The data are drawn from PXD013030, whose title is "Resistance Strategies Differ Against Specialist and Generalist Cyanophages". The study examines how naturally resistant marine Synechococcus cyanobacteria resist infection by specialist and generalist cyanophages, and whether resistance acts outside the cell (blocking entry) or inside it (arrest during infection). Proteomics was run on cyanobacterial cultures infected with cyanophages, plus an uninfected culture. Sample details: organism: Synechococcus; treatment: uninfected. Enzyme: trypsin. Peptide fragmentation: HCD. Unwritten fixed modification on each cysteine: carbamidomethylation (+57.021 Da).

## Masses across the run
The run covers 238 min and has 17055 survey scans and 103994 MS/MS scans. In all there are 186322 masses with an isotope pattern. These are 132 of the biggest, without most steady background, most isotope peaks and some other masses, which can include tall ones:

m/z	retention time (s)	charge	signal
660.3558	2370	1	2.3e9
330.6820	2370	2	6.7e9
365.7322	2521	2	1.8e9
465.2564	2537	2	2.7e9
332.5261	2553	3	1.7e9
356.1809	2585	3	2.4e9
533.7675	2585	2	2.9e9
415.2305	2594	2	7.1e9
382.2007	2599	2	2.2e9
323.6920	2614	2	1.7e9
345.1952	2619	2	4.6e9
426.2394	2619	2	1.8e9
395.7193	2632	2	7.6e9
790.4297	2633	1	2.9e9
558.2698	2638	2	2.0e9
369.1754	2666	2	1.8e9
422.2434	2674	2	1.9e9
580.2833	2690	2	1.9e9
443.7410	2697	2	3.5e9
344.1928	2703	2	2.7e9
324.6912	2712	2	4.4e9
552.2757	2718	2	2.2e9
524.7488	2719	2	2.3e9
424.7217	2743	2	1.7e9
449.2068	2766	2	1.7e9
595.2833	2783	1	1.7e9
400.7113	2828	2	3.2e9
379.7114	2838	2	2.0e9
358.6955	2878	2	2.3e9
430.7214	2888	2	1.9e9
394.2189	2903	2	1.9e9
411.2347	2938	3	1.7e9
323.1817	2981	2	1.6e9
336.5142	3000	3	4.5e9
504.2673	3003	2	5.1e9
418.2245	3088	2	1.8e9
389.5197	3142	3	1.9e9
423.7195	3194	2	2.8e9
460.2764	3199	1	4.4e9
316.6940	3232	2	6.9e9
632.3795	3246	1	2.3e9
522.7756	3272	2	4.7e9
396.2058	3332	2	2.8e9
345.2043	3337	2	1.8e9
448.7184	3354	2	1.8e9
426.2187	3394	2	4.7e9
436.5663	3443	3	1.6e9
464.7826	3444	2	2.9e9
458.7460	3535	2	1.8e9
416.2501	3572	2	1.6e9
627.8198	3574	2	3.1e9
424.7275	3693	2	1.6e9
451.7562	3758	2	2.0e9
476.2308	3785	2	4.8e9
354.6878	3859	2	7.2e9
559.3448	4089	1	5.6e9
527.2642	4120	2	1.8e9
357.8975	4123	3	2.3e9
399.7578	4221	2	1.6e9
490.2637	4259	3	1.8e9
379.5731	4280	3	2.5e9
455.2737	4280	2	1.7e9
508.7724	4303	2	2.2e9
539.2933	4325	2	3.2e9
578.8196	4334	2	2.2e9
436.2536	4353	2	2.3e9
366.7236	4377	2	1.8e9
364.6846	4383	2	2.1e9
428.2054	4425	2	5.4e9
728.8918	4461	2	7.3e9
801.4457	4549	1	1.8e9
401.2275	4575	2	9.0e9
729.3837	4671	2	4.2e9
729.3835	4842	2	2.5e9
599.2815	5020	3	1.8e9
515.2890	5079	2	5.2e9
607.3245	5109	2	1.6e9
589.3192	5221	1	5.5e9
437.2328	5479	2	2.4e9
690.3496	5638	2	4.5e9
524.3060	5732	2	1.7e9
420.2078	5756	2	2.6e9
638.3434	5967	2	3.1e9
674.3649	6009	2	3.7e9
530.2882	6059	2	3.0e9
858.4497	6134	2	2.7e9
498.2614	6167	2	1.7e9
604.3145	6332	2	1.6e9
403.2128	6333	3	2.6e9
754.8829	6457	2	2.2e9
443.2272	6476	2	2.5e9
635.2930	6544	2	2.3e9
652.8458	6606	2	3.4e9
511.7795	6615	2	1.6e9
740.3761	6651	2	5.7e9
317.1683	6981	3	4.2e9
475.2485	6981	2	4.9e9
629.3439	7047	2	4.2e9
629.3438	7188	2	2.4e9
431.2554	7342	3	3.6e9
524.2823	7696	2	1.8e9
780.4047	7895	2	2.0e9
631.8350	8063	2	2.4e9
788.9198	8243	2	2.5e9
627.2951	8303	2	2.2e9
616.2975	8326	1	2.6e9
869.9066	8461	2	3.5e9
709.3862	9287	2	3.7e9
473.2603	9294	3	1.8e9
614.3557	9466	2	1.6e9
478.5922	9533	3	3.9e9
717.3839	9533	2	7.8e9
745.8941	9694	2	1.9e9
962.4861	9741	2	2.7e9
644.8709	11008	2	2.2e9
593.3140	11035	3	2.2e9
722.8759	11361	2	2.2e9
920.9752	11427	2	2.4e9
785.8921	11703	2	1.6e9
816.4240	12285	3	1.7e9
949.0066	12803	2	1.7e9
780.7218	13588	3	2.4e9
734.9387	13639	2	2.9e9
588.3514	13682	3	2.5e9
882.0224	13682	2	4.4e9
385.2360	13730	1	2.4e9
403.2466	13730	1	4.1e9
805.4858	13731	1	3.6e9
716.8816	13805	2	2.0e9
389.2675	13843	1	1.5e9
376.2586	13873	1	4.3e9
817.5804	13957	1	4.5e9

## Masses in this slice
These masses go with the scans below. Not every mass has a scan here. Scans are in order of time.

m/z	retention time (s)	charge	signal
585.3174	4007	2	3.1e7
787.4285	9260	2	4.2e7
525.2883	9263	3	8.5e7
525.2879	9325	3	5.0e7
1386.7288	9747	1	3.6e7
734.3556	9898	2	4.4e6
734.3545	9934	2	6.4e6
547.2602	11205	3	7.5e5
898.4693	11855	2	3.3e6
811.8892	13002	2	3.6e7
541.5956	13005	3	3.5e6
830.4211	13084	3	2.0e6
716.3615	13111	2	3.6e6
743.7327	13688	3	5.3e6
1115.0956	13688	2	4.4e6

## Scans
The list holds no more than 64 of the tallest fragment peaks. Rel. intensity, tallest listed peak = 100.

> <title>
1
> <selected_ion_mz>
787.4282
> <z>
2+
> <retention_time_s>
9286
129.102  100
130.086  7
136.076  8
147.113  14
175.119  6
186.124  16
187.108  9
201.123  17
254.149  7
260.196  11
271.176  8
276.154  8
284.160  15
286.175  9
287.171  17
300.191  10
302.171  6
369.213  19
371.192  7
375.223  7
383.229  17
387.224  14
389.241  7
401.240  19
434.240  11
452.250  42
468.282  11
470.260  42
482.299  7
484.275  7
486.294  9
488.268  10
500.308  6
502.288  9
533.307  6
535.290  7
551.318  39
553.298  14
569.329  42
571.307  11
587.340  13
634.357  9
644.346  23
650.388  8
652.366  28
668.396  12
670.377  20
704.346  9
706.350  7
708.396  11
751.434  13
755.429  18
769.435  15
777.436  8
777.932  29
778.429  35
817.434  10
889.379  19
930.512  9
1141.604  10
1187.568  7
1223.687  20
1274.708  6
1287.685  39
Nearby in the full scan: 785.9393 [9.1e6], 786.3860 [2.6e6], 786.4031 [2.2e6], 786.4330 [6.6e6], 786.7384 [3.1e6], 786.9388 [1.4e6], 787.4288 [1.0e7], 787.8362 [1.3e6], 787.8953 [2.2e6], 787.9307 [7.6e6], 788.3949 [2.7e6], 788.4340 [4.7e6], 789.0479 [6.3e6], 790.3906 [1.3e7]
Proposed sequence: TGKPLM(ox)IIAEDIEK (prob. 99%)
Identified fragments: 129.102 -> y1-H2O, 130.086 -> y1-NH3, 147.113 -> y1, 276.154 -> y2, 287.171 -> b3, 389.241 -> y3, 644.346 -> b6, 704.346 -> y6, 708.396 -> y12^2, 755.429 -> precursor-CH4SO^2, 778.429 -> precursor-H2O^2, 817.434 -> y7, 930.512 -> y8, 1223.687 -> y11-CH4SO, 1287.685 -> y11

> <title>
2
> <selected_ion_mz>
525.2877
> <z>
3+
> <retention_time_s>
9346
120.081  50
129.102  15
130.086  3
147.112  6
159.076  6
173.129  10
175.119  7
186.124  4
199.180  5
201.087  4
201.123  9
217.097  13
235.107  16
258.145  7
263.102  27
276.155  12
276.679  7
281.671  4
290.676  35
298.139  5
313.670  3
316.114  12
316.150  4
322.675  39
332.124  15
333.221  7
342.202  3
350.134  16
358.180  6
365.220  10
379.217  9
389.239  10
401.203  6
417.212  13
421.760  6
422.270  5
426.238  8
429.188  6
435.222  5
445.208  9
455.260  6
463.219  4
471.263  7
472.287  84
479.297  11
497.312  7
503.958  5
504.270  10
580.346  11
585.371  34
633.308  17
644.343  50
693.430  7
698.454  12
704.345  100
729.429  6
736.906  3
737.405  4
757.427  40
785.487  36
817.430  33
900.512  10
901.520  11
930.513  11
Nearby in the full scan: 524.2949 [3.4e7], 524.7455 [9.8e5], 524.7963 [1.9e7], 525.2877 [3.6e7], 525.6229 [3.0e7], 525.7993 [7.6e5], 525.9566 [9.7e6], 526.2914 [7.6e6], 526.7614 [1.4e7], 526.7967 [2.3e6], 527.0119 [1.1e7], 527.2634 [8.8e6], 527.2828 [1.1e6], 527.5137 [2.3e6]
Same neutral mass as scan 1, in a different charge state. Recurring here: that scan's b6, y1, y2, y3, y6, y7 and y8.
Proposed sequence: TGKPLM(ox)IIAEDIEK (prob. 99%)
Identified fragments: 129.102 -> y1-H2O, 130.086 -> y1-NH3, 147.112 -> y1, 159.076 -> b2, 258.145 -> y2-H2O, 276.155 -> y2, 313.670 -> b6-H2O^2, 316.114 -> int AED, 322.675 -> b6^2, 358.180 -> int PLM(ox), 379.217 -> b7^2, 389.239 -> y3, 471.263 -> int PLM(ox)I, 479.297 -> b5-H2O, 497.312 -> b5, 503.958 -> precursor-CH4SO^3, 504.270 -> y4, 580.346 -> b6-CH4SO, 633.308 -> y5, 644.343 -> b6, 693.430 -> b7-CH4SO, 704.345 -> y6, 729.429 -> a7, 736.906 -> y13^2, 737.405 -> y13^2 13C, 757.427 -> b7, 817.430 -> y7, 930.513 -> y8
Likely co-fragmented peptide: FDSLLPSIR (2+), giving 175.119 -> y1, 263.102 -> b2, 350.134 -> b3, 463.219 -> b4, 472.287 -> y4, 585.371 -> y5, 698.454 -> y6, 785.487 -> y7, 900.512 -> y8

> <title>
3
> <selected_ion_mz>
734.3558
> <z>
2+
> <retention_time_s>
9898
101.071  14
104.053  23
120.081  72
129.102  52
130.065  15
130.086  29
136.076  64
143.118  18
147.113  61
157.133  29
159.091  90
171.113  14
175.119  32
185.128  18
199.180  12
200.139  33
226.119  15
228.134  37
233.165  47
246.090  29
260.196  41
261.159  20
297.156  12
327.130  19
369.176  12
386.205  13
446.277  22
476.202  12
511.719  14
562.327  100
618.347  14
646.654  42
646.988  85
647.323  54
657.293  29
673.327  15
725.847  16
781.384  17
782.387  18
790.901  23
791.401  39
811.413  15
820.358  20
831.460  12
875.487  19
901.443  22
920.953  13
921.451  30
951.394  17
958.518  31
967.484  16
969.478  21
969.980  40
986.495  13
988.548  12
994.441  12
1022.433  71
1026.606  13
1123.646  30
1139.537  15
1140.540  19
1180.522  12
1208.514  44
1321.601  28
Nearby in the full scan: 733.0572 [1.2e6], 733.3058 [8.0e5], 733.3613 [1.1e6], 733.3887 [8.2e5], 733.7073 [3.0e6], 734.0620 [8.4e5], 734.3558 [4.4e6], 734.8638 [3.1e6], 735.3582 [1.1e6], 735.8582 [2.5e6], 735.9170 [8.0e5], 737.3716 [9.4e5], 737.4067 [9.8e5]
Proposed sequence: RGGSPSDYMAWLK (prob. 99%)
Identified fragments: 104.053 -> Imm-M, 129.102 -> y1-H2O, 130.086 -> y1-NH3, 136.076 -> Imm-Y, 147.113 -> y1, 159.091 -> Imm-W, 260.196 -> y2, 446.277 -> y3, 476.202 -> b9^2, 511.719 -> b10^2, 657.293 -> b7, 725.847 -> precursor-NH3^2, 811.413 -> y6, 820.358 -> b8, 951.394 -> b9, 994.441 -> a10, 1022.433 -> b10, 1180.522 -> y10-NH3, 1208.514 -> b11, 1321.601 -> b12

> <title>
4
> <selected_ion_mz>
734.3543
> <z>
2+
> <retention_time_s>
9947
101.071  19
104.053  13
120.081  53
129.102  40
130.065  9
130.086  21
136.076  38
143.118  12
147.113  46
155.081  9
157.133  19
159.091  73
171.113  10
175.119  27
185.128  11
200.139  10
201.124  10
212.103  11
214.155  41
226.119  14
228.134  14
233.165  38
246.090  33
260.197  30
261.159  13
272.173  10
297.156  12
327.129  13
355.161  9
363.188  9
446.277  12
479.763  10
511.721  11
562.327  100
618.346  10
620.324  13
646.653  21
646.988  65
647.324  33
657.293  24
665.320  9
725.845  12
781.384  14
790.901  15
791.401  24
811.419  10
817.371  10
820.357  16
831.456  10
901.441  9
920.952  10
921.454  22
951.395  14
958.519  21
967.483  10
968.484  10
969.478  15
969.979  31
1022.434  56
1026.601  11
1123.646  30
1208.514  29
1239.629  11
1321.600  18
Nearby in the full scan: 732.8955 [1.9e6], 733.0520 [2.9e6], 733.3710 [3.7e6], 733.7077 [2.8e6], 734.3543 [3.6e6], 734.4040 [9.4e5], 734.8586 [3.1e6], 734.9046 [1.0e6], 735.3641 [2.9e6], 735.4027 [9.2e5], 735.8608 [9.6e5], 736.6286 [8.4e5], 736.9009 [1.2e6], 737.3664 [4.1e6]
The same precursor as scan 3. Shared peaks include that scan's b10, b10^2, b11, b12, y1, y2, y3 and y6.
Proposed sequence: RGGSPSDYMAWLK (prob. 99%)
Identified fragments: 104.053 -> Imm-M, 129.102 -> y1-H2O, 130.086 -> y1-NH3, 136.076 -> Imm-Y, 147.113 -> y1, 159.091 -> Imm-W, 260.197 -> y2, 446.277 -> y3, 511.721 -> b10^2, 657.293 -> b7, 725.845 -> precursor-NH3^2, 811.419 -> y6, 820.357 -> b8, 951.395 -> b9, 1022.434 -> b10, 1208.514 -> b11, 1321.600 -> b12

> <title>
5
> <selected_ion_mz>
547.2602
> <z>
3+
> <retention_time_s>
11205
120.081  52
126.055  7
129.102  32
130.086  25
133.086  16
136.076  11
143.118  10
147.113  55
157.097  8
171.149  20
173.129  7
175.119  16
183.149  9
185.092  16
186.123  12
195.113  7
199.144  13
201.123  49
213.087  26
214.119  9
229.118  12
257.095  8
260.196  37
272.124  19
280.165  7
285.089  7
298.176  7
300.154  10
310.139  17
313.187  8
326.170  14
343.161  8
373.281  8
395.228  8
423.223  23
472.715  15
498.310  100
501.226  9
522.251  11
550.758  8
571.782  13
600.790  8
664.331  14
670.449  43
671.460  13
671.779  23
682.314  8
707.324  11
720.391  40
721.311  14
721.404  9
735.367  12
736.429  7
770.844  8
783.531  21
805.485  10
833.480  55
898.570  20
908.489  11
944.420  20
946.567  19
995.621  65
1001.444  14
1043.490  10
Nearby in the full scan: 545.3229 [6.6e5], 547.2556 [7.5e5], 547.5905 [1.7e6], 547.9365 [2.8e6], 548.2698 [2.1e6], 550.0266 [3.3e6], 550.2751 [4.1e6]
Proposed sequence: DGVIADFDAAEQM(ox)LK isolated at M+1 (prob. 80%)
Identified fragments: 120.081 -> Imm-F, 129.102 -> y1-H2O, 130.086 -> y1-NH3, 147.113 -> y1, 260.196 -> y2, 272.124 -> b3, 664.331 -> y5, 735.367 -> y6

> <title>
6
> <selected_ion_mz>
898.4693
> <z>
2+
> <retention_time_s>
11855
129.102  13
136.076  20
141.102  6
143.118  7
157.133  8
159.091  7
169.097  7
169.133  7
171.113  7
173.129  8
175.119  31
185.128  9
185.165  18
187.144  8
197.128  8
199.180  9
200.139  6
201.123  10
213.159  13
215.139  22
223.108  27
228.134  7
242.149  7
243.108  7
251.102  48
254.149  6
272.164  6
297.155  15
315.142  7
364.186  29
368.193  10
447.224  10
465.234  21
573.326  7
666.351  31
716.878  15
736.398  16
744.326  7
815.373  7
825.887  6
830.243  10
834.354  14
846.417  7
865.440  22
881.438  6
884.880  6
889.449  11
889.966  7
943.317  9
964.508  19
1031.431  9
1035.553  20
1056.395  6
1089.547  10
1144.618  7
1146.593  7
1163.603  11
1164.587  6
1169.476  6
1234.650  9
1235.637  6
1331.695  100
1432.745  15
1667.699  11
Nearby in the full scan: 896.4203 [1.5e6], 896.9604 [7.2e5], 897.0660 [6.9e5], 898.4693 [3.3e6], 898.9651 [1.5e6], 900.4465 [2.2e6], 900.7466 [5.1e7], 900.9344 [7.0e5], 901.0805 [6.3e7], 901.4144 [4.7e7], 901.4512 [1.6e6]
Proposed sequence: SYLTPAQAVEYGLIDR (prob. 90%)
Identified fragments: 136.076 -> Imm-Y, 141.102 -> int PA-CO, 143.118 -> int AV-CO, 169.097 -> int PA, 171.113 -> int AV, 175.119 -> y1, 187.144 -> int LT-CO, 197.128 -> int LT-H2O, 215.139 -> int LT, 223.108 -> a2, 251.102 -> b2, 297.155 -> int PAQ, 364.186 -> b3, 368.193 -> int PAQA, 447.224 -> b4-H2O, 465.234 -> b4, 666.351 -> y12^2, 716.878 -> y13^2, 736.398 -> y6, 865.440 -> y7, 964.508 -> y8, 1035.553 -> y9, 1163.603 -> y10, 1234.650 -> y11, 1331.695 -> y12, 1432.745 -> y13

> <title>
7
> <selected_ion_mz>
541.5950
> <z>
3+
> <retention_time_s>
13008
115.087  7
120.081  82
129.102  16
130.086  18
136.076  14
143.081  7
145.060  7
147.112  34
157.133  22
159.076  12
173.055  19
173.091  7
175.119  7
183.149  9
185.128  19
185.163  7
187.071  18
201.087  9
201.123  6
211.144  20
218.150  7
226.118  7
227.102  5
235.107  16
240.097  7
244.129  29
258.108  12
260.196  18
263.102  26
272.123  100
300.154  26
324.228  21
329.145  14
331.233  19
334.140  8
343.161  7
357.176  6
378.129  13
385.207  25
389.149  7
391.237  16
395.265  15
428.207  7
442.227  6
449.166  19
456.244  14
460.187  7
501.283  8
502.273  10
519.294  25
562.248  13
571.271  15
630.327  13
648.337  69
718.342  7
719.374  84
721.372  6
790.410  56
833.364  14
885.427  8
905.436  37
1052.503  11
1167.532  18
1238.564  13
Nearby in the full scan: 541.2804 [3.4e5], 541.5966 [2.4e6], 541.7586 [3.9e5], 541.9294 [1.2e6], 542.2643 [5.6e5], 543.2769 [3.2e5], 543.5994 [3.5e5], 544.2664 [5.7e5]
Proposed sequence: DGVIADFDAAEQMLK (prob. 99%)
Identified fragments: 115.087 -> int AA-CO, 120.081 -> Imm-F, 129.102 -> y1-H2O, 130.086 -> y1-NH3, 143.081 -> int AA, 145.060 -> a2, 147.112 -> y1, 157.133 -> int IA-CO, 159.076 -> int AD-CO, 173.055 -> b2, 173.091 -> int AE-CO, 185.128 -> int IA, 187.071 -> int AD, 201.087 -> int AE, 235.107 -> int DF-CO, 240.097 -> int EQ-H2O, 244.129 -> a3, 258.108 -> int EQ, 260.196 -> y2, 263.102 -> int DF, 272.123 -> b3, 300.154 -> int IAD, 329.145 -> int AEQ, 334.140 -> int ADF, 378.129 -> int DFD, 385.207 -> b4, 389.149 -> int EQM, 391.237 -> y3, 449.166 -> int ADFD, 456.244 -> b5, 460.187 -> int AEQM, 501.283 -> y4-H2O, 502.273 -> y4-NH3, 519.294 -> y4, 571.271 -> b6, 630.327 -> y5-H2O, 648.337 -> y5, 718.342 -> b7, 719.374 -> y6, 790.410 -> y7, 833.364 -> b8, 905.436 -> y8, 1052.503 -> y9, 1167.532 -> y10, 1238.564 -> y11

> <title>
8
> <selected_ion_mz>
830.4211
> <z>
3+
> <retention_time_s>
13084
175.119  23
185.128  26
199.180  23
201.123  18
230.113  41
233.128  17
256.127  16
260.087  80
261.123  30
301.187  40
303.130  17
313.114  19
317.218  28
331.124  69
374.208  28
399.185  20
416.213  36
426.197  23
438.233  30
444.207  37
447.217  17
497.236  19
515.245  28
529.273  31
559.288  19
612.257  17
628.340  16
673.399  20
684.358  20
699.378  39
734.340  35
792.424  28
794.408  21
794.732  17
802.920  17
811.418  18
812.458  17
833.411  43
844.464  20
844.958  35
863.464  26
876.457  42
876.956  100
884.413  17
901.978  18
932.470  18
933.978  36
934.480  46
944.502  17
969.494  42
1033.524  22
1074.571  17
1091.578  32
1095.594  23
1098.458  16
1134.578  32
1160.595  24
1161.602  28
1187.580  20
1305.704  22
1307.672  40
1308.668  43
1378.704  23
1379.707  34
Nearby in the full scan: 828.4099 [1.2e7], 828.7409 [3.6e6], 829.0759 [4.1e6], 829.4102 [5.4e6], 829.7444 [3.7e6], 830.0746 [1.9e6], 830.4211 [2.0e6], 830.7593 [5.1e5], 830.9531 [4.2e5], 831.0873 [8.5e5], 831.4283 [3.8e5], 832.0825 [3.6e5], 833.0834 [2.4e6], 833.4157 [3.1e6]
Proposed sequence: GDEPMAVALPVTPDPWIAVGAPER isolated at M+1 (prob. 90%)
Identified fragments: 175.119 -> y1, 529.273 -> y5, 628.340 -> y6, 699.378 -> y7, 794.408 -> y15-NH3^2, 802.920 -> y15^2, 812.458 -> y8, 884.413 -> b9, 1095.594 -> y10, 1307.672 -> y12, 1308.668 -> y12 13C

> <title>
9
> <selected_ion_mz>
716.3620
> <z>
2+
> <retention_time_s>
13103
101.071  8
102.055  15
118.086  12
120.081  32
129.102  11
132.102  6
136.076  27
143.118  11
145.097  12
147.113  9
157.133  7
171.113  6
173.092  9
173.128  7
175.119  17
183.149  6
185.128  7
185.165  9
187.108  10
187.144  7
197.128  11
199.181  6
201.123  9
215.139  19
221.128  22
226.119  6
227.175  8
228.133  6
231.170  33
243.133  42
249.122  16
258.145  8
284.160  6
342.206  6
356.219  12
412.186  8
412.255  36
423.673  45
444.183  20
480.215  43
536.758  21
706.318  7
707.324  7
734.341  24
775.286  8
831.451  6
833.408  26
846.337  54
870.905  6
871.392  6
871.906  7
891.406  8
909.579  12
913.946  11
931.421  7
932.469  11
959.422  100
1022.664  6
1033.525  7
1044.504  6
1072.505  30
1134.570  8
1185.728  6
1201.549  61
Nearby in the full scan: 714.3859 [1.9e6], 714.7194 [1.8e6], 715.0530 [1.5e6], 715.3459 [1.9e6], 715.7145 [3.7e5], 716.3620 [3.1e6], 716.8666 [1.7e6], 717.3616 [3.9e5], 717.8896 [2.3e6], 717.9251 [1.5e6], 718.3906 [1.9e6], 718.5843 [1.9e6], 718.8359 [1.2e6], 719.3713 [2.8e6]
Proposed sequence: RGDN(deam)AEMAIIELV (prob. 95%)
Identified fragments: 102.055 -> Imm-E, 118.086 -> y1, 157.133 -> int AI-CO, 185.128 -> int AI, 199.181 -> int II-CO, 215.139 -> int IE-CO, 227.175 -> int II, 231.170 -> y2, 243.133 -> int IE, 356.219 -> int IIE, 423.673 -> b8^2, 444.183 -> b4, 480.215 -> b9^2, 536.758 -> b10^2, 846.337 -> b8, 959.422 -> b9, 1072.505 -> b10, 1201.549 -> b11

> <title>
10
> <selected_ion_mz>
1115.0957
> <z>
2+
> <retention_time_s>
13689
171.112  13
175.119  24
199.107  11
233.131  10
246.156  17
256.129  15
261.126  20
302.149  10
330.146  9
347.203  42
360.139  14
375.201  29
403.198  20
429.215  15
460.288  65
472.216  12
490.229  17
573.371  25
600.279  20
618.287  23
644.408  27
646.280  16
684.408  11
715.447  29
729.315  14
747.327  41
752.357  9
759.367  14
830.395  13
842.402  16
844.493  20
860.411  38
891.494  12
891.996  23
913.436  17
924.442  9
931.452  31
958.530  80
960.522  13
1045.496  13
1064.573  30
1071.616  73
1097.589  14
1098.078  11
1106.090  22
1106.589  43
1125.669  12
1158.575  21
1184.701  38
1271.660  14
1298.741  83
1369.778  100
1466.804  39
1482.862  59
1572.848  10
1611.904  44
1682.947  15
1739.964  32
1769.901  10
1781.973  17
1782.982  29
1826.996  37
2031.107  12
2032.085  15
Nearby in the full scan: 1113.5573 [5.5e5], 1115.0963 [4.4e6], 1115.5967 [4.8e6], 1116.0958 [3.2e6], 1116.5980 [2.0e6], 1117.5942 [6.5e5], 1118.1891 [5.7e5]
Proposed sequence: TPGFSGAELANLINEAAILTAR (prob. 99%)
Identified fragments: 171.112 -> a2, 175.119 -> y1, 199.107 -> b2, 246.156 -> y2, 256.129 -> b3, 302.149 -> int PGF, 347.203 -> y3, 375.201 -> a4, 403.198 -> b4, 460.288 -> y4, 472.216 -> b5-H2O, 490.229 -> b5, 573.371 -> y5, 600.279 -> b7-H2O, 618.287 -> b7, 644.408 -> y6, 715.447 -> y7, 729.315 -> b8-H2O, 747.327 -> b8, 842.402 -> b9-H2O, 844.493 -> y8, 860.411 -> b9, 913.436 -> b10-H2O, 931.452 -> b10, 958.530 -> y9, 1045.496 -> b11, 1064.573 -> y21^2, 1071.616 -> y10, 1106.090 -> precursor-H2O^2, 1106.589 -> precursor-NH3^2, 1158.575 -> b12, 1184.701 -> y11, 1271.660 -> b13, 1298.741 -> y12, 1369.778 -> y13, 1482.862 -> y14, 1611.904 -> y15, 1682.947 -> y16, 1739.964 -> y17, 1769.901 -> b18, 1826.996 -> y18

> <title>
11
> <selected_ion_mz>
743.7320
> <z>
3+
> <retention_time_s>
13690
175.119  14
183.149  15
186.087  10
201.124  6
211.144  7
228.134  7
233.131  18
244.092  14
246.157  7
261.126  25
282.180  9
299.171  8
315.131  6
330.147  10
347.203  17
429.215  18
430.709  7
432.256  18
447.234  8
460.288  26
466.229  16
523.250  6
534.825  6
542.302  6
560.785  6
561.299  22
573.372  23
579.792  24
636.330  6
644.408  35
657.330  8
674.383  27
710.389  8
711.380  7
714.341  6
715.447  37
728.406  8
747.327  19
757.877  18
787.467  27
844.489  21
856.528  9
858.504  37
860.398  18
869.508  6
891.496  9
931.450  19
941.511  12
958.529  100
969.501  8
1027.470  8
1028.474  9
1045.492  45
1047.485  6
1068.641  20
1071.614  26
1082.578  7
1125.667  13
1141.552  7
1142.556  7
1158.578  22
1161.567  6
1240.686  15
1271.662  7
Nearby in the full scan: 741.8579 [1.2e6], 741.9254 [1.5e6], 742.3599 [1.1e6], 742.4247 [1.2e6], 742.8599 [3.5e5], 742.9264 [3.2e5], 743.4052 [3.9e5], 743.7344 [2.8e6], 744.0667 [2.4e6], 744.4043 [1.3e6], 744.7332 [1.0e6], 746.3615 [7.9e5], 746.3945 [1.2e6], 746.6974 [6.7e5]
The same neutral mass as scan 10, at another charge and at about the same time. Shared peaks include that scan's y3, y4, y5, y6, y7, y8, y9 and y10.
Proposed sequence: TPGFSGAELANLINEAAILTAR (prob. 98%)
Identified fragments: 175.119 -> y1, 186.087 -> int AN, 228.134 -> a3, 244.092 -> int NE, 246.157 -> y2, 299.171 -> int LAN, 315.131 -> int NEA, 347.203 -> y3, 460.288 -> y4, 573.372 -> y5, 644.408 -> y6, 715.447 -> y7, 747.327 -> b8, 844.489 -> y8, 931.450 -> b10, 941.511 -> y9-NH3, 958.529 -> y9, 1028.474 -> b11-NH3, 1045.492 -> b11, 1071.614 -> y10, 1141.552 -> b12-NH3, 1142.556 -> b12-NH3 13C, 1158.578 -> b12, 1271.662 -> b13

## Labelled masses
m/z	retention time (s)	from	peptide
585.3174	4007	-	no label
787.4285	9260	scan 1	TGKPLM(ox)IIAEDIEK
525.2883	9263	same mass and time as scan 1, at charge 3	TGKPLM(ox)IIAEDIEK
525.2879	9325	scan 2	TGKPLM(ox)IIAEDIEK
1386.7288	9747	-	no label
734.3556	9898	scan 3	RGGSPSDYMAWLK
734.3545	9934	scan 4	RGGSPSDYMAWLK
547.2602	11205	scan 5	DGVIADFDAAEQM(ox)LK isolated at M+1 (uncertain)
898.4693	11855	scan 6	SYLTPAQAVEYGLIDR
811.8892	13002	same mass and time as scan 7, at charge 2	DGVIADFDAAEQMLK
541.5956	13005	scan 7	DGVIADFDAAEQMLK
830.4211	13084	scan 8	GDEPMAVALPVTPDPWIAVGAPER isolated at M+1
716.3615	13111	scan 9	RGDN(deam)AEMAIIELV
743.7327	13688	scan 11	TPGFSGAELANLINEAAILTAR
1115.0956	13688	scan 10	TPGFSGAELANLINEAAILTAR